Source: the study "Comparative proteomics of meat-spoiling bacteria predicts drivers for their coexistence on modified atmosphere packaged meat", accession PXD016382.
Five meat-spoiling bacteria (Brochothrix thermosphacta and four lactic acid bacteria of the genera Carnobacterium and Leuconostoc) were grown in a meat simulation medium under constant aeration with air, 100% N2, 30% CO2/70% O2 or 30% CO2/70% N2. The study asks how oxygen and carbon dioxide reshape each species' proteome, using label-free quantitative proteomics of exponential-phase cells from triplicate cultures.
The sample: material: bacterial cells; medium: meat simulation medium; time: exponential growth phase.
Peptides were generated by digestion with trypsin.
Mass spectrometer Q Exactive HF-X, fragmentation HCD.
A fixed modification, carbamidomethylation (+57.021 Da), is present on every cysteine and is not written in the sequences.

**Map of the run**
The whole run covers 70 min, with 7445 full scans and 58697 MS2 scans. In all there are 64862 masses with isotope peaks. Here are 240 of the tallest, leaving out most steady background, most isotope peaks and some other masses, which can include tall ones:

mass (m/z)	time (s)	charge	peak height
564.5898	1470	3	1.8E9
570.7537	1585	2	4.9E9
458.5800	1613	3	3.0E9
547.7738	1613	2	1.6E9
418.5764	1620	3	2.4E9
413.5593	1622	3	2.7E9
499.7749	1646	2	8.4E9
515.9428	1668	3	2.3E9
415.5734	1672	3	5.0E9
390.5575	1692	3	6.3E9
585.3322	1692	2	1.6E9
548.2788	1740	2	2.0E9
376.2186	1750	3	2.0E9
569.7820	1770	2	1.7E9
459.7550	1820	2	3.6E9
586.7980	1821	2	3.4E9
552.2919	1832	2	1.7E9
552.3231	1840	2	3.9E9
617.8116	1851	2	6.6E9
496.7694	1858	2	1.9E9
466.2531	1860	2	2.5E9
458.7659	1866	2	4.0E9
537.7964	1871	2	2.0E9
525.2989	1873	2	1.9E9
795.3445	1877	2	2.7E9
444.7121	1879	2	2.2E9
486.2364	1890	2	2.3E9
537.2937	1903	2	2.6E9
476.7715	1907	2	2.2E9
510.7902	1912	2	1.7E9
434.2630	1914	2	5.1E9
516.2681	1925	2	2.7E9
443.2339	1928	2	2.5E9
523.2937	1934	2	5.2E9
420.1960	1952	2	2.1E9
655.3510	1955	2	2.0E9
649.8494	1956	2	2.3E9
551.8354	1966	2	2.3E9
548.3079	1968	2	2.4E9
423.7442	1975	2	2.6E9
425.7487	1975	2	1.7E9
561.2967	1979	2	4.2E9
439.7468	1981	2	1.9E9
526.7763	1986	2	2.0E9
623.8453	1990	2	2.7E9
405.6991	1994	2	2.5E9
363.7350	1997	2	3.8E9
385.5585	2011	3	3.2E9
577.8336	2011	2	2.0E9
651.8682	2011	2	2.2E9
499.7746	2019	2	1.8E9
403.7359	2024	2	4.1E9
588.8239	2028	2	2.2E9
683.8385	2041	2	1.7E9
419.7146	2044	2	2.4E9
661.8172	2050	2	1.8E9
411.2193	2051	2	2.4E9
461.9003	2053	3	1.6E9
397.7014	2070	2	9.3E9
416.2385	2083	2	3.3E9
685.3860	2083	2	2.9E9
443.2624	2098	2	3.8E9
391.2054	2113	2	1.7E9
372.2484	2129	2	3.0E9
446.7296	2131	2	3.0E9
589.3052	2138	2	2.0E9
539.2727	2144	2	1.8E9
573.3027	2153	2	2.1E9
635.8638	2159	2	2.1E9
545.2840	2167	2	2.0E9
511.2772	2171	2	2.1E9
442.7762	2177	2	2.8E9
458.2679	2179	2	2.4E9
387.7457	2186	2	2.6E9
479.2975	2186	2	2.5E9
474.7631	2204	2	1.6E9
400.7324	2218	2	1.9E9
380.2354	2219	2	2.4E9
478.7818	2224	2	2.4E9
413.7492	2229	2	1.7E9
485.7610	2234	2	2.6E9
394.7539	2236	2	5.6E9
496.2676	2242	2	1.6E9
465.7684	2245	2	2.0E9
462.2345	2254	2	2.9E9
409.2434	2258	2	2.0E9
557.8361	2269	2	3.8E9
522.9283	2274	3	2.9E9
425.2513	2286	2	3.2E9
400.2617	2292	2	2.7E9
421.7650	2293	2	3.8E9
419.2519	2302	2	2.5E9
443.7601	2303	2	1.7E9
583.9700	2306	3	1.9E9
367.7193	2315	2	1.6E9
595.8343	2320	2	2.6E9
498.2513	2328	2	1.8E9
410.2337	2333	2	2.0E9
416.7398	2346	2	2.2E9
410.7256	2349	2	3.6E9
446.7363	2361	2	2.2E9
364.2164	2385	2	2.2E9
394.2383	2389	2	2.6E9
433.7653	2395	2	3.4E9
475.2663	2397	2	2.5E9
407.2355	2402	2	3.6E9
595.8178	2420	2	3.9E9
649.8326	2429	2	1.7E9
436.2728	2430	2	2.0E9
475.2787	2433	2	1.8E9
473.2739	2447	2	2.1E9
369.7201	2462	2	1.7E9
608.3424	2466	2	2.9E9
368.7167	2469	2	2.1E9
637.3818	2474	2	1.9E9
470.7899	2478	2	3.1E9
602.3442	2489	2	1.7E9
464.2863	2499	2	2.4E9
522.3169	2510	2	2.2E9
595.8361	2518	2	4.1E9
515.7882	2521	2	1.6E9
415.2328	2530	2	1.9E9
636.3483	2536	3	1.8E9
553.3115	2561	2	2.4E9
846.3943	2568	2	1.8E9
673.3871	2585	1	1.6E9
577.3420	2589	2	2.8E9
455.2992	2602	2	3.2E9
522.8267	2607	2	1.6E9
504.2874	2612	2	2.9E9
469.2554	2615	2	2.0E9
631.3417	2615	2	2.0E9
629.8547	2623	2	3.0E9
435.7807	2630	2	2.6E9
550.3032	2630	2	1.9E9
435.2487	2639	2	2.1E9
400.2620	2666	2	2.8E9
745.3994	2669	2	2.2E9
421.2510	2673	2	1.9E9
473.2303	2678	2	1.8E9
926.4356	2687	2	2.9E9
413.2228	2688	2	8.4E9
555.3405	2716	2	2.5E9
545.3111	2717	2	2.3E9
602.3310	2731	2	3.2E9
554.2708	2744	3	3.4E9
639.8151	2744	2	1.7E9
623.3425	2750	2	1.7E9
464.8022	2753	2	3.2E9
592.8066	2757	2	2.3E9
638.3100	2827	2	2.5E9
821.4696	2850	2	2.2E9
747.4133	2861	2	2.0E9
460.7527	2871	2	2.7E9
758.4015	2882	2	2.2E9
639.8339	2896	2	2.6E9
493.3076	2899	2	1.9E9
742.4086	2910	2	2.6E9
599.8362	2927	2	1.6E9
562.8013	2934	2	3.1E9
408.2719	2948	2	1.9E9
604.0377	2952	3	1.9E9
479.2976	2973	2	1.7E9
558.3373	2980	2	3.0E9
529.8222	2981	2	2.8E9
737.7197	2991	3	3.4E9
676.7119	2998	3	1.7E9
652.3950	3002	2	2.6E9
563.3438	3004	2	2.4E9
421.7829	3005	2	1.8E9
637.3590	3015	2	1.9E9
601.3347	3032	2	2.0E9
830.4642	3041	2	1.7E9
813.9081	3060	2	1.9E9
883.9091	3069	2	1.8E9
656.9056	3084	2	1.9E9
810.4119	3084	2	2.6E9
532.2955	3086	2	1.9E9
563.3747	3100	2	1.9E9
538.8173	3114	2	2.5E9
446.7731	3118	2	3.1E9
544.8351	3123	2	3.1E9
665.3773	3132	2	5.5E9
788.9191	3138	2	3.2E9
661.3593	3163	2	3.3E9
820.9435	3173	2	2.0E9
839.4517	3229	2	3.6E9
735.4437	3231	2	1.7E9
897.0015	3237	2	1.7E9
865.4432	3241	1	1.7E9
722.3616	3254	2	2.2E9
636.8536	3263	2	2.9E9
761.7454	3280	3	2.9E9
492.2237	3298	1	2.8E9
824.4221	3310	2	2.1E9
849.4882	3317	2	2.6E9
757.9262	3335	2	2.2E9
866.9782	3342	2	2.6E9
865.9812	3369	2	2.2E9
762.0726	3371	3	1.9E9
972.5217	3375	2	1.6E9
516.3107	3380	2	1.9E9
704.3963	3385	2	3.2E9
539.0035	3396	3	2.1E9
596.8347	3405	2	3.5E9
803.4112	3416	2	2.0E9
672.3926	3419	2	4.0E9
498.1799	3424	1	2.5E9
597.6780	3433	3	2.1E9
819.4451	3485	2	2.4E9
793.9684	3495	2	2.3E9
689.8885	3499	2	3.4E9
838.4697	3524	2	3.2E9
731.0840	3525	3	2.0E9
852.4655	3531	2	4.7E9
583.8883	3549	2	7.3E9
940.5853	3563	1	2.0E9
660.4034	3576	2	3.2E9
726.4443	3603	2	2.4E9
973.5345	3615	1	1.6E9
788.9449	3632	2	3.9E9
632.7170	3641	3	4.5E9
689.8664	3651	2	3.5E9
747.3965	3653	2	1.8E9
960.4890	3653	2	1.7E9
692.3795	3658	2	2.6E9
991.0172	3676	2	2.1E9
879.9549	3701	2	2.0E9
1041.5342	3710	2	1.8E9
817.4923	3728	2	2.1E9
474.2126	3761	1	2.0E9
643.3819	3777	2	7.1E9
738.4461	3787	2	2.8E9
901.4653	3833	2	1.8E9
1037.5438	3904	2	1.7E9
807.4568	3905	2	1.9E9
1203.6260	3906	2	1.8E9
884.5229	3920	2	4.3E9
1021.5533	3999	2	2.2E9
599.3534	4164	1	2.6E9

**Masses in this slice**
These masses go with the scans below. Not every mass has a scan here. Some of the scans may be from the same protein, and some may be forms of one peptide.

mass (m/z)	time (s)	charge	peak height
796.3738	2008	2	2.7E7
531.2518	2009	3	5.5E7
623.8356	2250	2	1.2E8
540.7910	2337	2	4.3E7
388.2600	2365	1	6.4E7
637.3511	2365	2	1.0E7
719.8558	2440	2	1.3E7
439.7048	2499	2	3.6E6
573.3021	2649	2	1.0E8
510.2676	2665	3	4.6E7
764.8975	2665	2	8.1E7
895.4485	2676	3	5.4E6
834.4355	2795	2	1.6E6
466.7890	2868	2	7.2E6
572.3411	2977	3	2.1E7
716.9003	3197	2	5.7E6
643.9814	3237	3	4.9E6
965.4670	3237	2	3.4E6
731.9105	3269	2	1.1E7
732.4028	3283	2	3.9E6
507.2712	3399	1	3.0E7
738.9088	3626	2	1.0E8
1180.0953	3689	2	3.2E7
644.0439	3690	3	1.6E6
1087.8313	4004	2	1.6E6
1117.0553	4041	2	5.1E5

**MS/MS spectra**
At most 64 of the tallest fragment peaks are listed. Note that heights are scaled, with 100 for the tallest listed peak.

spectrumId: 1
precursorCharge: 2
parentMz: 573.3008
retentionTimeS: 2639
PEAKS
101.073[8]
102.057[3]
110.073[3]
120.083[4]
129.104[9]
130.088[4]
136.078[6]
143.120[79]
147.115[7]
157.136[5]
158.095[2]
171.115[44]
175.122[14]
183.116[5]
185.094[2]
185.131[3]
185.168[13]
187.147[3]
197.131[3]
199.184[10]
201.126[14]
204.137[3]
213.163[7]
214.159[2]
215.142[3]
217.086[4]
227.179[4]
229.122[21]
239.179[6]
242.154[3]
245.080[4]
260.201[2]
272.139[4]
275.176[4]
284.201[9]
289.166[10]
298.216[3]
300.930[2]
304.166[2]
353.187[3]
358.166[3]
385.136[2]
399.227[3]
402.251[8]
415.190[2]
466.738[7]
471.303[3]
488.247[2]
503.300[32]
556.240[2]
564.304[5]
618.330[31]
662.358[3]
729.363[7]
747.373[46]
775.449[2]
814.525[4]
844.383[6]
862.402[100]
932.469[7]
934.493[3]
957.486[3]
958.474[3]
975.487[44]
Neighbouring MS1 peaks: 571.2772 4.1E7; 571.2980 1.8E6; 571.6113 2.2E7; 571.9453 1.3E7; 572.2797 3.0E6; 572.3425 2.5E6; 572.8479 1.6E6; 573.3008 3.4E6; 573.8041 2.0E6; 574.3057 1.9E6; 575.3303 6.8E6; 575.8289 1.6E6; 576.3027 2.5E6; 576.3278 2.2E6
Best hit: GLLDEDTLNR (prob. 0.99)
Protein: DUF1846 domain-containing protein (BTBSAS_50129, A0A1D2LNM7)
What each peak is: imm E 102.06; a2 143.12; y1-NH3 158.10; b2 171.12; y1 175.12; int TL-CO 187.15; int TL-H2O 197.13; int LL-CO 199.18; int LD-CO 201.13; int TL 215.14; int DT 217.09; int LL 227.18; int LD 229.12; int DE 245.08; y2-NH3 272.14; b3 284.20; y2 289.17; int LDE 358.17; b4 399.23; y3 402.25; y8^2+ 488.25; y4 503.30; y5 618.33; y6-H2O 729.36; y6 747.37; y7-H2O 844.38; y7 862.40; y8-H2O 957.49; y8 975.49

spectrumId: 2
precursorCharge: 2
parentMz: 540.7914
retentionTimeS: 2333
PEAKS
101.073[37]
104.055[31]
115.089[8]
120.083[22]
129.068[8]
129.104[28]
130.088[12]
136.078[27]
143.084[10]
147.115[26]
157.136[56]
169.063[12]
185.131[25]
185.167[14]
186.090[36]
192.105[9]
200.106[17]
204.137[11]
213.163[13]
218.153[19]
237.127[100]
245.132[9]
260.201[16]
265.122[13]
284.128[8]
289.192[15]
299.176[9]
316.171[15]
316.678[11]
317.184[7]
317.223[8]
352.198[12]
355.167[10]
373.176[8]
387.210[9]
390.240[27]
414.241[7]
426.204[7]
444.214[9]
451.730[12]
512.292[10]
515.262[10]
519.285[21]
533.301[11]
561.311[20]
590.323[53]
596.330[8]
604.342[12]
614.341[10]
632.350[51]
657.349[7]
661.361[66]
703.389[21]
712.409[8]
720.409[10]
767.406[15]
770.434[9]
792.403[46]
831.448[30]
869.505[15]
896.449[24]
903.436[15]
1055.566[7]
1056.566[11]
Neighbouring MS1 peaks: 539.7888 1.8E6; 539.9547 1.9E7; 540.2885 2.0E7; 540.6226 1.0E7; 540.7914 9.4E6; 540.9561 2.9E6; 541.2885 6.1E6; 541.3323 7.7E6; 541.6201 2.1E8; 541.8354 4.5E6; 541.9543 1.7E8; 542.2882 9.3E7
Best hit: AIEYASELGK (prob. 0.99)
Protein: ribonuclease H (CNY62_00415, A0A1D2LYM6)
What each peak is: y1-H2O 129.10; y1-NH3 130.09; imm Y 136.08; y1 147.12; a2 157.14; b2 185.13; y2 204.14; y3 317.22; y5 533.30; y6 604.34; y7 767.41; y8 896.45

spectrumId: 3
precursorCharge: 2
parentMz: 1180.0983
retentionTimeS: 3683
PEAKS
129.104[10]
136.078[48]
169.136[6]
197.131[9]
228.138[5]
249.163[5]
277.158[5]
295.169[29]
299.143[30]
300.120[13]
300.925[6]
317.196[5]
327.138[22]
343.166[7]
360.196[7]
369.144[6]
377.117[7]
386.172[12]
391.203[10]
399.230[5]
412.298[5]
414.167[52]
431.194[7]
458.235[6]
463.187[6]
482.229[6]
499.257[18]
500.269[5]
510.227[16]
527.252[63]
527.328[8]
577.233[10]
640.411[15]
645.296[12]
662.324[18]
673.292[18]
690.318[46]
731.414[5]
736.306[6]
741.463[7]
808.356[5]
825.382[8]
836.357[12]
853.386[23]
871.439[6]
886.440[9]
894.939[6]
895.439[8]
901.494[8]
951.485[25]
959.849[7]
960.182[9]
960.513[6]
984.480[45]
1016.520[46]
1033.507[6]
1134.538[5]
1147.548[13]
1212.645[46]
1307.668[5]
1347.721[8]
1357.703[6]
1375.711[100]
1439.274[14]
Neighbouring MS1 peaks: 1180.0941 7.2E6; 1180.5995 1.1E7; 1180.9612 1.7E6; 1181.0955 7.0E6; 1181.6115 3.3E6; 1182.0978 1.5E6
Best hit: KLGLDITCDPVYPSDNLYYI (prob. 0.99)
Protein: DUF1846 domain-containing protein (BTBSAS_50129, A0A1D2LNM7)
What each peak is: imm Y 136.08; int PV-CO 169.14; int PV 197.13; int NL 228.14; y2-H2O 277.16; y2 295.17; int YY-CO 299.14; int YY 327.14; int DNL 343.17; int PVY 360.20; int TCD 377.12; int NLY 391.20; int LGLD 399.23; b4 412.30; int PSDN 414.17; y3 458.24; int YPSD 463.19; int PSDNL 527.25; b5 527.33; b6 640.41; int PSDNLY 690.32; b7 741.46; b16^2+ 894.94; b16^2+ M+1 895.44; b8 901.49; b17^2+ 951.49; y8 984.48; b9 1016.52; y9 1147.55; b11 1212.65; a12 1347.72; b12-H2O 1357.70; b12 1375.71

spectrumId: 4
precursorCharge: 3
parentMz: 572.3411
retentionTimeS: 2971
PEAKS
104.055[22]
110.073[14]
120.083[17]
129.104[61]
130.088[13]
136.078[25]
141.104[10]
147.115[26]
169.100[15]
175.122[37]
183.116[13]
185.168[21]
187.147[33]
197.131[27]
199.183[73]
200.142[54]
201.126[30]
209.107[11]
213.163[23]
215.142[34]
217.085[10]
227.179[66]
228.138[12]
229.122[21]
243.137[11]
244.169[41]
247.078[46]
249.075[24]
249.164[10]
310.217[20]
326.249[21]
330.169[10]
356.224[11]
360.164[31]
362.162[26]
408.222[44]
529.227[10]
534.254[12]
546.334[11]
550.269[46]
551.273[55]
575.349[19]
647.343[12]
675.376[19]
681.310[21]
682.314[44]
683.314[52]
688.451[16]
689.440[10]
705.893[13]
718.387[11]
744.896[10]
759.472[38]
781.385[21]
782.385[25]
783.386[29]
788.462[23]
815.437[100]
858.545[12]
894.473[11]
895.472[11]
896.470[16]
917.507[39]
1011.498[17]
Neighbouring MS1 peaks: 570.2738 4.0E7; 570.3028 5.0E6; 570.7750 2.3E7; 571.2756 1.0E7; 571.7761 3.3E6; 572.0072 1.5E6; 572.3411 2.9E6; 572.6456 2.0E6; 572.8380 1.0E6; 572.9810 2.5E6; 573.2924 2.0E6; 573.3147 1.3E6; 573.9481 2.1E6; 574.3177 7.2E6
Best hit: not identified

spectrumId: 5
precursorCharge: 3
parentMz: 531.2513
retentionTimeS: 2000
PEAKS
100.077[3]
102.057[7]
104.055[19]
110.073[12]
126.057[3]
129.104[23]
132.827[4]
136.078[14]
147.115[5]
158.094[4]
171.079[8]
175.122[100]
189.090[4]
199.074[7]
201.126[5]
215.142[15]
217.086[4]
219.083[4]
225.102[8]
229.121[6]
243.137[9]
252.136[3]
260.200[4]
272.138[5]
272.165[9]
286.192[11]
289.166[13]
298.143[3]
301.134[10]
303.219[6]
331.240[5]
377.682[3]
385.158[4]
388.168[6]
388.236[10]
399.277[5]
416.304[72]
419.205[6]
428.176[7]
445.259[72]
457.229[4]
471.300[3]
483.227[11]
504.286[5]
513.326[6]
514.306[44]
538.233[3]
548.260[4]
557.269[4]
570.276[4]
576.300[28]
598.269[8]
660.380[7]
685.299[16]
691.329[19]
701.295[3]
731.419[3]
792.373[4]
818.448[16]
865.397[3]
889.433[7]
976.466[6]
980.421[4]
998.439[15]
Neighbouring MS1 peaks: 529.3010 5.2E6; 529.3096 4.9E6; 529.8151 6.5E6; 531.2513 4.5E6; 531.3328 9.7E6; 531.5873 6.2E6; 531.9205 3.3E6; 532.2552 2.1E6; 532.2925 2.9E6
Best hit: ESVYHSPTDMGVNR (prob. 0.99)
Protein: DUF1846 domain-containing protein (BTBSAS_50129, A0A1D2LNM7)
What each peak is: a1 102.06; imm M 104.06; imm H 110.07; imm Y 136.08; y1-NH3 158.09; y1 175.12; a2 189.09; b2-H2O 199.07; b2 217.09; int HS 225.10; y2-NH3 272.14; y2 289.17; b3-H2O 298.14; int YH 301.13; int YHS 388.17; y3 388.24; y4 445.26; y10-H2O^2+ 548.26; y10^2+ 557.27; y5 576.30; b5-H2O 598.27; b6-H2O 685.30; y6 691.33; y7 792.37; y8 889.43; y9 976.47; b9-H2O 998.44

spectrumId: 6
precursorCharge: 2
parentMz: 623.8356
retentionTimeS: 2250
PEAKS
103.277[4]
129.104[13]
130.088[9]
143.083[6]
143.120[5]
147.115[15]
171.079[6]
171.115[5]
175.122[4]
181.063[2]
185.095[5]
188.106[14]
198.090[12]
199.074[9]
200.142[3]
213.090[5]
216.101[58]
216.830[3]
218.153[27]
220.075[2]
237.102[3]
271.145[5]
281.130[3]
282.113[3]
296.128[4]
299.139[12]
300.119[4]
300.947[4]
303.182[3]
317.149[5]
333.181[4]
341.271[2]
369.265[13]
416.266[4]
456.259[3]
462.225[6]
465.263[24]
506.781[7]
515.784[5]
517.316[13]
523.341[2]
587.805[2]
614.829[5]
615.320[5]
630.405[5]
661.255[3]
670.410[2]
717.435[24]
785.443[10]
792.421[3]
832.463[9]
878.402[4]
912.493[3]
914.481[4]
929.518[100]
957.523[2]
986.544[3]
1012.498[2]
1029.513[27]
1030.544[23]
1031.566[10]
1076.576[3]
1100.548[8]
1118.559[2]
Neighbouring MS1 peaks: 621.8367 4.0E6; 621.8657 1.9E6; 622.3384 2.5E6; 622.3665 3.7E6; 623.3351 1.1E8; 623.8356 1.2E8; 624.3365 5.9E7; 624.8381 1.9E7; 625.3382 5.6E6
Best hit: RVLPGFDEDAK (prob. 0.98)
Protein: DUF1846 domain-containing protein (BTBSAS_50129, A0A1D2LNM7)
What each peak is: y1-H2O 129.10; y1-NH3 130.09; y1 147.12; y2-H2O 200.14; y2 218.15; y3 333.18; a3 341.27; b3 369.27; y4 462.23; b5 523.34; precursor-H2O^2+ 614.83; precursor-NH3^2+ 615.32; int PGFDED 661.26; b6 670.41; b7 785.44; y8 878.40; b8 914.48; b9-NH3 1012.50; b9 1029.51; b10 1100.55
Likely co-fragmented peptide: NTTPDSLTLQR, charge 2, m/z 623.33; its peaks: y1 175.12; b2 216.10; y2 303.18; b3 317.15; y3 416.27; y4 517.32; y5 630.41; y6 717.44; y7 832.46; y8 929.52

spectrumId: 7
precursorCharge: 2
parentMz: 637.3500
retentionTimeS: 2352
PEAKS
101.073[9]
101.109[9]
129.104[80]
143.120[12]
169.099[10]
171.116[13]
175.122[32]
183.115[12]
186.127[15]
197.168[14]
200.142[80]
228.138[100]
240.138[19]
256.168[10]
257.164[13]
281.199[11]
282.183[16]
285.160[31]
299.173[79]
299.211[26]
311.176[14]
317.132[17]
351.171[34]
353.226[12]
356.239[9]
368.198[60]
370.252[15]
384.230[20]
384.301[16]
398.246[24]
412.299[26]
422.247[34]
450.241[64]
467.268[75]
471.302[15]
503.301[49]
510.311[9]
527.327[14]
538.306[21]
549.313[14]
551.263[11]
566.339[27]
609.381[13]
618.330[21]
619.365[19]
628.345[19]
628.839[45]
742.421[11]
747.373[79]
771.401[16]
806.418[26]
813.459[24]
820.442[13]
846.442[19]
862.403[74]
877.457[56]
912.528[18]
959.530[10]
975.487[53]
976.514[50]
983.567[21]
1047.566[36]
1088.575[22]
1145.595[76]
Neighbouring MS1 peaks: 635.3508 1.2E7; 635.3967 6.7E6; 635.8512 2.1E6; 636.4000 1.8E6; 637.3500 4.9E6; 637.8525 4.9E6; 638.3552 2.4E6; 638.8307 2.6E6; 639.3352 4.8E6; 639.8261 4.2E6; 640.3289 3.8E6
Relative to scan 1, this peptide measures about 128.10 Da heavier. Shared peaks include that scan's y1, y4, y5, y6, y7 and y8. Moved by the same mass: that scan's b2 to 299.21 (b3 here), b3 to 412.30 (b4 here), b4 to 527.33 (b5 here).
Best hit: KGLLDEDTLNR (prob. 0.99)
Protein: DUF1846 domain-containing protein (BTBSAS_50129, A0A1D2LNM7)
What each peak is: a1 101.11; b2-NH3 169.10; y1 175.12; b2 186.13; b3-H2O 281.20; b3-NH3 282.18; b3 299.21; a4 384.30; b4 412.30; y4 503.30; b5 527.33; y5 618.33; precursor-H2O^2+ 628.35; precursor-NH3^2+ 628.84; y6 747.37; b7 771.40; y7 862.40; y8 975.49; y9 1088.58; y10 1145.60

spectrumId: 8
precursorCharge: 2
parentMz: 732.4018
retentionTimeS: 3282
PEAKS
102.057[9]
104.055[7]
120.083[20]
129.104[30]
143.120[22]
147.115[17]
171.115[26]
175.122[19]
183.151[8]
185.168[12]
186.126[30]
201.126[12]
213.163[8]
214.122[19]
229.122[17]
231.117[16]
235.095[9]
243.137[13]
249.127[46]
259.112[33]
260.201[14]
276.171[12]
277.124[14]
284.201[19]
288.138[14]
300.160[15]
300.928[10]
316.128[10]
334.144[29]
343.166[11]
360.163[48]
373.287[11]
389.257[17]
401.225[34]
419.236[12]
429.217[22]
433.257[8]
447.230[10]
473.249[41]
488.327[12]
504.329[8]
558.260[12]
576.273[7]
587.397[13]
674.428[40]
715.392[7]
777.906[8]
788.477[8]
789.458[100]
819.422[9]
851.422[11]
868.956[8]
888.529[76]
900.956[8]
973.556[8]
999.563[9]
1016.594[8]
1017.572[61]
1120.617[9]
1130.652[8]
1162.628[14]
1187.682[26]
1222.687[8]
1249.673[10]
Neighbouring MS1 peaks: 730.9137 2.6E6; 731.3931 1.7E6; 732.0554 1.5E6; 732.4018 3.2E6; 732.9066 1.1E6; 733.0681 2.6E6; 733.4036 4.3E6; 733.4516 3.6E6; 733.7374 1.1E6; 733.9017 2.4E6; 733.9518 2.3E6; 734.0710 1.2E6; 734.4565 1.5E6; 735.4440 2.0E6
Best hit: EFGLEVN[Deamidated]SVVITR (prob. 0.99)
Protein: DUF1846 domain-containing protein (BTBSAS_50129, A0A1D2LNM7)
What each peak is: a1 102.06; imm F 120.08; int GL-CO 143.12; int GL 171.12; y1 175.12; int VI-CO 185.17; int EV-CO 201.13; int VI 213.16; int EV 229.12; int LE 243.14; a2 249.13; b2-H2O 259.11; y2 276.17; b2 277.12; int GLE 300.16; b3 334.14; y3 389.26; a4 419.24; b4-H2O 429.22; b4 447.23; y4 488.33; b5-H2O 558.26; b5 576.27; y5 587.40; y6 674.43; y7 789.46; y8 888.53; y9-H2O 999.56; y9 1017.57; y10 1130.65; y11 1187.68

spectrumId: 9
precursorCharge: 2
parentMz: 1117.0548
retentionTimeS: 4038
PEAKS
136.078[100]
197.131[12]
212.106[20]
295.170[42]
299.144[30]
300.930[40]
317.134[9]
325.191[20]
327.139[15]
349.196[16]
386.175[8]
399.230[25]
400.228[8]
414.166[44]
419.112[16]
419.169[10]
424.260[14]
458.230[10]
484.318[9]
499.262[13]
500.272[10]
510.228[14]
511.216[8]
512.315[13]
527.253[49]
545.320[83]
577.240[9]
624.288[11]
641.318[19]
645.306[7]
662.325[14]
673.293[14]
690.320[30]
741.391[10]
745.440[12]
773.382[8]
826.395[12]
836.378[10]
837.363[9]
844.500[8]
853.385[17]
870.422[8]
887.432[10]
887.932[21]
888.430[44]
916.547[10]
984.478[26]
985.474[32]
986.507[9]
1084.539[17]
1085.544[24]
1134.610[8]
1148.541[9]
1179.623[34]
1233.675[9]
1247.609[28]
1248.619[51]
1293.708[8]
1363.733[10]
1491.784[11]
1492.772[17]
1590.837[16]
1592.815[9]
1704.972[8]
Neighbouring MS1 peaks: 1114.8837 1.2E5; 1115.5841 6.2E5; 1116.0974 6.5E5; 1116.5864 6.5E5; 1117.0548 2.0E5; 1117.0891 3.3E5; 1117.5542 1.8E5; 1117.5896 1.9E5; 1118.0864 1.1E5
Best hit: LGLDITCDPVYPSDNLYYI via the M+2 peak (prob. 0.99)
Protein: DUF1846 domain-containing protein (BTBSAS_50129, A0A1D2LNM7)
What each peak is: imm Y 136.08; y2 295.17; b4 399.23; int PSDN 414.17; y3 458.23; a5 484.32; b5 512.32; int PSDNL 527.25; int PSDNLY 690.32; b7 773.38; b8-H2O 870.42; y7 887.43; b8 888.43; y8 984.48; b9 985.47; b10 1084.54; b10 M+1 1085.54; b11 1247.61; b11 M+1 1248.62

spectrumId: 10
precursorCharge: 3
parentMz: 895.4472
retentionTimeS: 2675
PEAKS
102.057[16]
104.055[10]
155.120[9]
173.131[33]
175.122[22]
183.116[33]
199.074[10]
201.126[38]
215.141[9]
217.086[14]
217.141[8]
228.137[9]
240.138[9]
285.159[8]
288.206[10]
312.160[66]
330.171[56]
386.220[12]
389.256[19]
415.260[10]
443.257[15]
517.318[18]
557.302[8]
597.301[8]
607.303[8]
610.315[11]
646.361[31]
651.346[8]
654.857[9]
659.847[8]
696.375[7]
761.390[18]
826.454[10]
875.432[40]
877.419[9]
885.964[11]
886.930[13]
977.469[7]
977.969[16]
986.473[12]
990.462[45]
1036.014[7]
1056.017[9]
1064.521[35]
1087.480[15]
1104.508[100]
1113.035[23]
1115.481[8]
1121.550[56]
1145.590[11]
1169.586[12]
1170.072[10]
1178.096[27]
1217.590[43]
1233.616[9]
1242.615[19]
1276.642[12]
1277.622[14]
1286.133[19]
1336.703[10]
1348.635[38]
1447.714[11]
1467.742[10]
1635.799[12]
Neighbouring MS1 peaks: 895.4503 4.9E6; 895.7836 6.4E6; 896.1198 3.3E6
Best hit: LSELNGVQAHSTVMLNDNDEQTLR (prob. 0.99)
Protein: DUF1846 domain-containing protein (BTBSAS_50129, A0A1D2LNM7)
What each peak is: imm E 102.06; imm M 104.06; a2 173.13; y1 175.12; b2-H2O 183.12; int SE-H2O 199.07; b2 201.13; int TL 215.14; int SE 217.09; int LN 228.14; int LNG 285.16; y2 288.21; b3-H2O 312.16; b3 330.17; y3 389.26; a4 415.26; b4 443.26; y4 517.32; b5 557.30; b6-NH3 597.30; b12-H2O^2+ 610.32; y5 646.36; b13-H2O^2+ 659.85; y6 761.39; y7 875.43; y15^2+ 886.93; y17-H2O^2+ 977.47; y17-NH3^2+ 977.97; y17^2+ 986.47; y8 990.46; y18^2+ 1036.01; y19-NH3^2+ 1056.02; y19^2+ 1064.52; y9-NH3 1087.48; y9 1104.51; y20-NH3^2+ 1113.04; y20^2+ 1121.55; y21-NH3^2+ 1169.59; y21^2+ 1178.10; y10 1217.59; y22-H2O^2+ 1233.62; y22^2+ 1242.62; y23-NH3^2+ 1277.62; y23^2+ 1286.13; b13 1336.70; y11 1348.64; y12 1447.71; b14 1467.74; y14 1635.80

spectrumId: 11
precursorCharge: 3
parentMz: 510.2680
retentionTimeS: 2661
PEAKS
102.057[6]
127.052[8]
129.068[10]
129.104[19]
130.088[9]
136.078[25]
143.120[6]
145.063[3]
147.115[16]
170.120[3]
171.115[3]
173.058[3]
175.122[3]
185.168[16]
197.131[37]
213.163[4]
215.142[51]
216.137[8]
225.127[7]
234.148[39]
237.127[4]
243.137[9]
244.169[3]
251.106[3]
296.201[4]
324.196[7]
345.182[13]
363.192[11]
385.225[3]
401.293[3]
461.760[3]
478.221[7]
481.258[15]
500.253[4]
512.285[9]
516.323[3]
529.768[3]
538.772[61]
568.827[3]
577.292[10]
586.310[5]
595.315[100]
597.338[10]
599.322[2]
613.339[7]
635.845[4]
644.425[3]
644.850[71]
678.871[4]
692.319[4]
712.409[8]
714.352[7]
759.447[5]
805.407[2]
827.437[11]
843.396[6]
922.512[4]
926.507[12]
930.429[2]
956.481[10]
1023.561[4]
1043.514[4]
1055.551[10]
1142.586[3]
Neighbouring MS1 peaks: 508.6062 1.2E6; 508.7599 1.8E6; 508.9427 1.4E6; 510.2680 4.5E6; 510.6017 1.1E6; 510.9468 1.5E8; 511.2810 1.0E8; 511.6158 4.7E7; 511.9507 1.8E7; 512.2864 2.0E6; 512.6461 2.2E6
Best hit: GDYGITYDKDILR (prob. 0.90)
Protein: DUF1846 domain-containing protein (BTBSAS_50129, A0A1D2LNM7)
What each peak is: imm Y 136.08; a2 145.06; b2 173.06; y1 175.12; y3 401.29; y7^2+ 461.76; y8^2+ 512.29; y4 516.32; y9^2+ 568.83; y10^2+ 597.34; y11^2+ 678.87; y6 759.45; y7 922.51; y8 1023.56
Likely co-fragmented peptide: EIVIDRLDVDESK, charge 3, m/z 510.95; its peaks: y1 147.12; y2 234.15; b2 243.14; y3 363.19; y4 478.22; y5 577.29; y6 692.32; y7 805.41

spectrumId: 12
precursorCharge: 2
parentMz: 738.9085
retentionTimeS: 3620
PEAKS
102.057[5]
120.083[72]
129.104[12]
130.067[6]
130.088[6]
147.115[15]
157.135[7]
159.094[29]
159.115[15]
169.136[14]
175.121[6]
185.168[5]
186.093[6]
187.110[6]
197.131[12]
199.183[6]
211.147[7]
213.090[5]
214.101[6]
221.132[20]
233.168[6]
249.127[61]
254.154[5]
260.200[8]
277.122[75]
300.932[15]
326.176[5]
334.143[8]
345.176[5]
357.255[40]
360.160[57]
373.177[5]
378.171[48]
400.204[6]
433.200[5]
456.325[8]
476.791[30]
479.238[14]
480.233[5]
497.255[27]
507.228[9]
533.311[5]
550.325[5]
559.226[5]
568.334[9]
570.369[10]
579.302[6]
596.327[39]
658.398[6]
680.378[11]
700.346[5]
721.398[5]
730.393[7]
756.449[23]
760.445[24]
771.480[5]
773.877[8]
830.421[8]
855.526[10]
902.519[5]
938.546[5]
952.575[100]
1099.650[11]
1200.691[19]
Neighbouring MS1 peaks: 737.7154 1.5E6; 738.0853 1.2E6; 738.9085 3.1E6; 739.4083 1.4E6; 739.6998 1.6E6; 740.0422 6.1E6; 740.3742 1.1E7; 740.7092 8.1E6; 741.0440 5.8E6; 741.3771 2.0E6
Best hit: FETFPVWNVPLK (prob. 0.99)
Protein: DUF1846 domain-containing protein (BTBSAS_50129, A0A1D2LNM7)
What each peak is: imm E 102.06; imm F 120.08; y1-H2O 129.10; y1-NH3 130.09; y1 147.12; imm W 159.09; int PV-CO 169.14; int PV 197.13; int PL 211.15; a2 249.13; y2 260.20; b2 277.12; y3 357.26; b3-H2O 360.16; b3 378.17; int VWN 400.20; y4 456.33; y8^2+ 476.79; int PVWN 497.26; b4-H2O 507.23; y9^2+ 550.33; y5 570.37; int PVWNV 596.33; precursor-NH3^2+ 730.39; y6 756.45; y7 855.53; y8 952.58; y9 1099.65; y10 1200.69

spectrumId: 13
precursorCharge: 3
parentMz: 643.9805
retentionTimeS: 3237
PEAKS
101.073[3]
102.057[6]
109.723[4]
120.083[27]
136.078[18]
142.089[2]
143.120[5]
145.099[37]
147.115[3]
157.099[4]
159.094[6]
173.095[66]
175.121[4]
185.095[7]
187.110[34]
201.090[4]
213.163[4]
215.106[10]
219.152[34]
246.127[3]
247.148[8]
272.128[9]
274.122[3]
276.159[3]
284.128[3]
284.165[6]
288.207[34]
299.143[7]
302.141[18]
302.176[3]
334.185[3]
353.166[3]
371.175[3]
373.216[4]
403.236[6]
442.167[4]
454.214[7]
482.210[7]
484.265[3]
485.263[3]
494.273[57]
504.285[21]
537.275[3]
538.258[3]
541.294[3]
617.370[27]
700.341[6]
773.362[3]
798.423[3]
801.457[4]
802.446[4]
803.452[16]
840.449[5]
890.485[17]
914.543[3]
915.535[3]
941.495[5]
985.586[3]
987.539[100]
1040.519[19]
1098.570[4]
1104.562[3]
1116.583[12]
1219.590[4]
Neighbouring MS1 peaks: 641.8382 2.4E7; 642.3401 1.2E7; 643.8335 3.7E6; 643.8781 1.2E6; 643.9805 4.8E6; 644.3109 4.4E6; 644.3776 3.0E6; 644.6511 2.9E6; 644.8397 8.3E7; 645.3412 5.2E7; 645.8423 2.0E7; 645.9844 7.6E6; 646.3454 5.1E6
Best hit: DVGIYYDYTGIEHWAK (prob. 0.90)
Protein: ribonuclease H (CNY62_00415, A0A1D2LYM6)
What each peak is: imm E 102.06; imm Y 136.08; y1 147.12; imm W 159.09; a2 187.11; b2 215.11; b3 272.13; y4 541.29; y12^2+ 773.36; y7 840.45; y8 941.50; y9 1104.56; y10 1219.59
Likely co-fragmented peptide: TAEPSWLTDLR, charge 2, m/z 644.84; its peaks: b2 173.10; y1 175.12; y2 288.21; b3 302.14; y3 403.24; y4 504.29; y5 617.37; y6 803.45; y7 890.49; y8 987.54; y9 1116.58

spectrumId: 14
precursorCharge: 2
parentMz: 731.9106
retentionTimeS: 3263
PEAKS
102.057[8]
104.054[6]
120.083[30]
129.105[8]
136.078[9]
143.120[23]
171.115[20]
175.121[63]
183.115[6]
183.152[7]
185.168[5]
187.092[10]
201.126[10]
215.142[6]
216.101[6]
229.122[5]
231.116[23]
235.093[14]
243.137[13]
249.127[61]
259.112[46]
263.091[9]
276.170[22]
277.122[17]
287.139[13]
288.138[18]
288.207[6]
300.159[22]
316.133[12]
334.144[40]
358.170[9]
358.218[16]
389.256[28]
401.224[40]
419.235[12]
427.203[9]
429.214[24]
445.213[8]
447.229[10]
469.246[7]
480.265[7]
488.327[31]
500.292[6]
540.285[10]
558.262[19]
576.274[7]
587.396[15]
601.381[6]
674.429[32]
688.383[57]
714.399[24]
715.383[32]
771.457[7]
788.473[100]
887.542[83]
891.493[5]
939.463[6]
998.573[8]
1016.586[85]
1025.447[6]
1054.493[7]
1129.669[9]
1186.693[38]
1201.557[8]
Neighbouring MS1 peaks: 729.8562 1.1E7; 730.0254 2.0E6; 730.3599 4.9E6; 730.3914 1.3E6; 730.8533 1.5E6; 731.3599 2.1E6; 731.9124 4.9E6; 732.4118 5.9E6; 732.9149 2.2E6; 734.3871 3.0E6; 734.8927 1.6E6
Relative to scan 8, this peptide measures about 0.98 Da lighter. Shared peaks include scan 8's b4, b5, y1, y2, y3, y4, y5 and y6. Shifted by that mass: scan 8's y7 to 788.47, y8 to 887.54, y9 to 1016.59, y10 to 1129.67, y11 to 1186.69.
Best hit: EFGLEVNSVVITR (prob. 0.99)
Protein: DUF1846 domain-containing protein (BTBSAS_50129, A0A1D2LNM7)
What each peak is: a1 102.06; imm F 120.08; int GL-CO 143.12; int GL 171.12; y1 175.12; int EV-CO 201.13; int IT 215.14; int EV 229.12; int LE 243.14; a2 249.13; b2-H2O 259.11; y2 276.17; b2 277.12; int GLE 300.16; b3-H2O 316.13; b3 334.14; y3 389.26; a4 419.24; b4-H2O 429.21; b4 447.23; y4 488.33; b5-H2O 558.26; b5 576.27; y5 587.40; y6 674.43; y7 788.47; y8 887.54; y9-H2O 998.57; y9 1016.59; y10 1129.67; y11 1186.69

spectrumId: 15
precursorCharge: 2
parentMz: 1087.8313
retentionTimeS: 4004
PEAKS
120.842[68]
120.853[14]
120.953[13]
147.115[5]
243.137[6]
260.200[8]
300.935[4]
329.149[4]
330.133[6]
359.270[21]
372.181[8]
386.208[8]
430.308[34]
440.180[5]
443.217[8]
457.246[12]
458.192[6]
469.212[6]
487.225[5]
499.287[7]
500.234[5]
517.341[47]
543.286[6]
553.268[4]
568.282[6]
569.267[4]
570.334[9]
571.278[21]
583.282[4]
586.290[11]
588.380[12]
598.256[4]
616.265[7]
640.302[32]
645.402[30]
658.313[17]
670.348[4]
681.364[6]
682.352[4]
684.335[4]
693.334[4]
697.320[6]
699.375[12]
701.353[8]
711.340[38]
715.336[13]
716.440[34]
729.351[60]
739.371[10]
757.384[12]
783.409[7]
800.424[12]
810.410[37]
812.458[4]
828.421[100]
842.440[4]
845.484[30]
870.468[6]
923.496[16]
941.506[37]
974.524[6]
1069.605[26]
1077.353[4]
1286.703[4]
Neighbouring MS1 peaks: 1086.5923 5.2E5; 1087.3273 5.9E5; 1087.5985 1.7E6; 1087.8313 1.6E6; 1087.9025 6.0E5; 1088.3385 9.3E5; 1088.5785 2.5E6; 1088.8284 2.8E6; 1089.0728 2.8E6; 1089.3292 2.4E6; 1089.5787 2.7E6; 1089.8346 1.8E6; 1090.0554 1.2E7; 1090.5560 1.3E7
Best hit: not identified

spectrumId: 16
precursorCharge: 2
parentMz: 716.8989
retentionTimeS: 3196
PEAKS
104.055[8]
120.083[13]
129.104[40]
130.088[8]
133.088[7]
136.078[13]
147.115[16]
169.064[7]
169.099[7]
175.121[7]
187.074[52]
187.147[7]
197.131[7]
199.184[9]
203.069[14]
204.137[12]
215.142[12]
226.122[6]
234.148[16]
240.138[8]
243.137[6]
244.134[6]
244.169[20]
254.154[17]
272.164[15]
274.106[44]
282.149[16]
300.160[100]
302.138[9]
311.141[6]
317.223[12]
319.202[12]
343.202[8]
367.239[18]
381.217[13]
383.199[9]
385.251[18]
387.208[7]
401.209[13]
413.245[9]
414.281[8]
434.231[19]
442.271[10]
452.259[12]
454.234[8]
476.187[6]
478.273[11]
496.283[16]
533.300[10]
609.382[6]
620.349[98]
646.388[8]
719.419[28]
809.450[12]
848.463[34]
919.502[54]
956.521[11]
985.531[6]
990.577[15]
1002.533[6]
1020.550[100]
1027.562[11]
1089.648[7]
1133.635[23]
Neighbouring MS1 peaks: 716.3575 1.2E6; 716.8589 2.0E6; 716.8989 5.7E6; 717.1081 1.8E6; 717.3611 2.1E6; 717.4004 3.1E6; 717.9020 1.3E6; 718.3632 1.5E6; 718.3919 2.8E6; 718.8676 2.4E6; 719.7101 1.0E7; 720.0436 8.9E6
Best hit: EGLITAEVPAAFSK (prob. 0.99)
Protein: DUF5068 domain-containing protein (CNY62_04765, A0A291BX06)
What each peak is: imm F 120.08; y1-H2O 129.10; y1-NH3 130.09; y1 147.12; b2-H2O 169.06; int PA 169.10; b2 187.07; int IT-CO 187.15; int VP 197.13; int IT 215.14; y2 234.15; int PAA 240.14; a3 272.16; b3-H2O 282.15; b3 300.16; int TAE 302.14; y3 381.22; a4 385.25; int PAAF 387.21; int TAEV 401.21; b4 413.25; y4 452.26; b5-H2O 496.28; y6 620.35; y7 719.42; y8 848.46; y9 919.50; y10-H2O 1002.53; y10 1020.55; y11 1133.64

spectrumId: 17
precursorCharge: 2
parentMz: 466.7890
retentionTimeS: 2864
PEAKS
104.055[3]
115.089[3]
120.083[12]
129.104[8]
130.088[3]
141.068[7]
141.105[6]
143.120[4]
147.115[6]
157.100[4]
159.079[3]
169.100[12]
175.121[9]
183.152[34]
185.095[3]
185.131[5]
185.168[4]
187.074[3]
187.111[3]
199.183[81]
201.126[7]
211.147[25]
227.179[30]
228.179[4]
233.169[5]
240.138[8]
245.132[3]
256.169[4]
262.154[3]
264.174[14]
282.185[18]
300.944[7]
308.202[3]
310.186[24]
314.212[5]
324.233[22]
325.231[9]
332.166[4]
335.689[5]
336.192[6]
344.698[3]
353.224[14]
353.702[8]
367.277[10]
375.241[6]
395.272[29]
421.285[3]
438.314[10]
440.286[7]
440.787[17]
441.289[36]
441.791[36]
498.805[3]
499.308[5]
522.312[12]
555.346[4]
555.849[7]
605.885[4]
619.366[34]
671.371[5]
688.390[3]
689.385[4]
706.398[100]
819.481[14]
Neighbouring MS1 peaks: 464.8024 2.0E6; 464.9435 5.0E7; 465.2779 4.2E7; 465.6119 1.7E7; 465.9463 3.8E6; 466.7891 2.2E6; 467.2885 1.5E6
Best hit: IISPFISR (prob. 0.99)
Protein: Anion ABC transporter (Permease)-Major facilitator superfamily MFS_1 transporter (BTBSAS_10108, A0A1D2KVI3)
What each peak is: imm F 120.08; int SP-CO 157.10; y1 175.12; int SP 185.10; a2 199.18; int IS 201.13; b2 227.18; int PF 245.13; y2 262.15; y5^2+ 310.19; b3 314.21; int SPF 332.17; y6-H2O^2+ 344.70; y6^2+ 353.70; y3 375.24; y4 522.31; y5 619.37; y6-H2O 688.39; y6 706.40; y7 819.48

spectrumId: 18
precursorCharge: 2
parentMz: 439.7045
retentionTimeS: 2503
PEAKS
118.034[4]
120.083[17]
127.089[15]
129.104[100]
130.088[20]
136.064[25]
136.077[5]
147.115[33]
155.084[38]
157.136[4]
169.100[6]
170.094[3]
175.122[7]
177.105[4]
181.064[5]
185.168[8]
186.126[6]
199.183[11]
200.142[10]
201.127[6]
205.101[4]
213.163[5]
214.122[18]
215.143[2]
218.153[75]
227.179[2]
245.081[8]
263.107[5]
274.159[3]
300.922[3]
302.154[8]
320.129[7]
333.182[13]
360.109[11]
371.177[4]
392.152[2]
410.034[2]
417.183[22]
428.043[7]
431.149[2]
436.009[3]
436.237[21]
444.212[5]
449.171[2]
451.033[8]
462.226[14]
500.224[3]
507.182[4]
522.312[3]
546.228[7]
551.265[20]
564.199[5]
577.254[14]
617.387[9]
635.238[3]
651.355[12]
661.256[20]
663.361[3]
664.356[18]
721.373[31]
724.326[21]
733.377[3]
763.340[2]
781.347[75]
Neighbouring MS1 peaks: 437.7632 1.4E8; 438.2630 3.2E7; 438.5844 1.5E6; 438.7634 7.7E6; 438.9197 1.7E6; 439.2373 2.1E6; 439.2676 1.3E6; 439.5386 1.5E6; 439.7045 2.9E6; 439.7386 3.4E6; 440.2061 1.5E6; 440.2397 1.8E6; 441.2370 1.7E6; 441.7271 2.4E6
Against scan 6, the neutral mass is about 368.26 Da lighter. Shared peaks include that scan's y1, y2, y3 and y4. Shifted by that mass: that scan's b5 to 155.08 (b2 here), b6 to 302.15 (b3 here), b7 to 417.18 (b4 here), b8 to 546.23 (b5 here), b9 to 661.26 (b6 here).
Best hit: PGFDEDAK (prob. 0.99)
Protein: DUF1846 domain-containing protein (BTBSAS_50129, A0A1D2LNM7)
What each peak is: imm F 120.08; a2 127.09; y1-H2O 129.10; y1-NH3 130.09; y1 147.12; b2 155.08; int GF-CO 177.11; y2-H2O 200.14; y2-NH3 201.13; int GF 205.10; y2 218.15; int DE 245.08; int FD 263.11; a3 274.16; b3 302.15; int GFD 320.13; y3 333.18; int DED 360.11; int FDE 392.15; b4 417.18; int DEDA 431.15; y4-H2O 444.21; int GFDE 449.17; y4 462.23; int FDED 507.18; b5 546.23; y5 577.25; b6 661.26; y6 724.33; y7-H2O 763.34; y7 781.35

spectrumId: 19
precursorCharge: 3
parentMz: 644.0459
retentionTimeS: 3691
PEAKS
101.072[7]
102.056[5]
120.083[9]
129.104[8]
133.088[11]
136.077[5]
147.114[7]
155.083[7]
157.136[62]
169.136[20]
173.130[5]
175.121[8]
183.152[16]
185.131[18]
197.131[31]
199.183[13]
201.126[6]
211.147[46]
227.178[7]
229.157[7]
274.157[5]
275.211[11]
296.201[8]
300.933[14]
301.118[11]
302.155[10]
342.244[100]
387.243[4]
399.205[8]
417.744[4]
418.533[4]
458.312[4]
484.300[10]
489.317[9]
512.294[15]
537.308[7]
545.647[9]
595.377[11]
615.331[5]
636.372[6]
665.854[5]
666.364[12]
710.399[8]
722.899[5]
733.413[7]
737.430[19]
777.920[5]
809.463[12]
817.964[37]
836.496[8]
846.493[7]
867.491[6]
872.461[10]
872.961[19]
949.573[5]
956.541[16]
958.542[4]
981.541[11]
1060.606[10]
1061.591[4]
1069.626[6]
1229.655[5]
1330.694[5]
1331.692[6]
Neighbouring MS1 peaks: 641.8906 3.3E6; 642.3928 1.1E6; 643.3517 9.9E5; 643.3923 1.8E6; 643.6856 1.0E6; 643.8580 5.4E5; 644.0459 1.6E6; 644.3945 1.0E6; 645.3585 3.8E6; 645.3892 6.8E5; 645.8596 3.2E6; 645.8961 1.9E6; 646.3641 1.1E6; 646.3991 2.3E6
Best hit: VPVPTGSLTELVTVFDKK (prob. 0.75); something unlisted (prob. 0.25)
What each peak is: imm E 102.06; imm F 120.08; y1-H2O 129.10; y1 147.11; a2 169.14; b2 197.13; y2 275.21; b3 296.20; y4 537.31; y15^3+ 545.65; y5 636.37; y13-NH3^2+ 710.40; y6 737.43; y15-NH3^2+ 809.46; y15^2+ 817.96; y7 836.50; y16^2+ 867.49; y8 949.57; b10 981.54; y9-H2O 1060.61; y9-NH3 1061.59

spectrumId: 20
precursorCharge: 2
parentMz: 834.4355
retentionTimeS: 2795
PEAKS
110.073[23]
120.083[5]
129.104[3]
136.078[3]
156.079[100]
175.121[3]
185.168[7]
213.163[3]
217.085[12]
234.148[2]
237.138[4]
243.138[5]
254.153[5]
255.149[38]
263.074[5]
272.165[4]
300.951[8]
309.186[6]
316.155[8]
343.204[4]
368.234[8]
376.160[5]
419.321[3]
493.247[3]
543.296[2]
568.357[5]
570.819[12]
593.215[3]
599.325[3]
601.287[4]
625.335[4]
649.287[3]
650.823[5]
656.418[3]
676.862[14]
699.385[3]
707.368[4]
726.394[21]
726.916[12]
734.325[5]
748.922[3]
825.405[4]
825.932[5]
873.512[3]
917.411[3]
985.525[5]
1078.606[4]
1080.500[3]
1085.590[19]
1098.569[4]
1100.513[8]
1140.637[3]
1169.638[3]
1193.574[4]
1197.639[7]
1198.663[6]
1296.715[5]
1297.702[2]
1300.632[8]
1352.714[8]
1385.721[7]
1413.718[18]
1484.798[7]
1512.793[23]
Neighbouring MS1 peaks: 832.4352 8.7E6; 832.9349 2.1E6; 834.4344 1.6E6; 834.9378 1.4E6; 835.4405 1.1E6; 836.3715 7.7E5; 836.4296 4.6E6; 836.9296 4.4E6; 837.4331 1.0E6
Best hit: VGFDPQKYIEEQSK (prob. 0.60); something unlisted (prob. 0.40)
Protein: DUF1846 domain-containing protein (BTBSAS_50129, A0A1D2LNM7), if the peptide is right
What each peak is: imm F 120.08; a2 129.10; imm Y 136.08; y2 234.15; y10^2+ 625.34; precursor-H2O^2+ 825.41

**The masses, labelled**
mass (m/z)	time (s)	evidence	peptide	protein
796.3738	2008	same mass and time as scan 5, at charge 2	ESVYHSPTDMGVNR	DUF1846 domain-containing protein (A0A1D2LNM7)
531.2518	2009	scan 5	ESVYHSPTDMGVNR	DUF1846 domain-containing protein (A0A1D2LNM7)
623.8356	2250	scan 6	RVLPGFDEDAK	DUF1846 domain-containing protein (A0A1D2LNM7)
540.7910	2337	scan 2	AIEYASELGK	ribonuclease H (A0A1D2LYM6)
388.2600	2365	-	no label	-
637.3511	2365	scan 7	KGLLDEDTLNR	DUF1846 domain-containing protein (A0A1D2LNM7)
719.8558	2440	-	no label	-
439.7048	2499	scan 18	PGFDEDAK	DUF1846 domain-containing protein (A0A1D2LNM7)
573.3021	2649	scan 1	GLLDEDTLNR	DUF1846 domain-containing protein (A0A1D2LNM7)
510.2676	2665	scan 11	GDYGITYDKDILR	DUF1846 domain-containing protein (A0A1D2LNM7)
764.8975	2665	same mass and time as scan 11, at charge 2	GDYGITYDKDILR	DUF1846 domain-containing protein (A0A1D2LNM7)
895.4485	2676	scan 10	LSELNGVQAHSTVMLNDNDEQTLR	DUF1846 domain-containing protein (A0A1D2LNM7)
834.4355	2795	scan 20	VGFDPQKYIEEQSK (uncertain)	DUF1846 domain-containing protein (A0A1D2LNM7), if the peptide is right
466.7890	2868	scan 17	IISPFISR	Anion ABC transporter (Permease)-Major facilitator superfamily MFS_1 transporter (A0A1D2KVI3)
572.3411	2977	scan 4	no label	-
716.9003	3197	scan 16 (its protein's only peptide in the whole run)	EGLITAEVPAAFSK	DUF5068 domain-containing protein (A0A291BX06) (rests on one peptide)
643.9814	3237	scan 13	DVGIYYDYTGIEHWAK	ribonuclease H (A0A1D2LYM6)
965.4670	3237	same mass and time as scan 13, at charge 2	DVGIYYDYTGIEHWAK	ribonuclease H (A0A1D2LYM6)
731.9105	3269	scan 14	EFGLEVNSVVITR	DUF1846 domain-containing protein (A0A1D2LNM7)
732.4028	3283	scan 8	EFGLEVN[Deamidated]SVVITR	DUF1846 domain-containing protein (A0A1D2LNM7)
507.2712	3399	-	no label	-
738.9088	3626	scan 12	FETFPVWNVPLK	DUF1846 domain-containing protein (A0A1D2LNM7)
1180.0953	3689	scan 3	KLGLDITCDPVYPSDNLYYI	DUF1846 domain-containing protein (A0A1D2LNM7)
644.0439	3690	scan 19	VPVPTGSLTELVTVFDKK (uncertain)	-
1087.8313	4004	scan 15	no label	-
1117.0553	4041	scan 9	LGLDITCDPVYPSDNLYYI via the M+2 peak	DUF1846 domain-containing protein (A0A1D2LNM7)

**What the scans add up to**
- Scans 1, 3, 5, 6, 7, 8, 9, 10, 11, 12, 14 and 18: 11 peptides of DUF1846 domain-containing protein (BTBSAS_50129, A0A1D2LNM7). These scans cover residues 45-55, 84-96, 103-115, 205-216, 272-285, 317-327 and 459-502 of its 502 residues. Scan 20 may belong here too.
- Scans 2 and 13: 2 peptides of ribonuclease H (CNY62_00415, A0A1D2LYM6). These scans cover residues 123-148 of its 200 residues.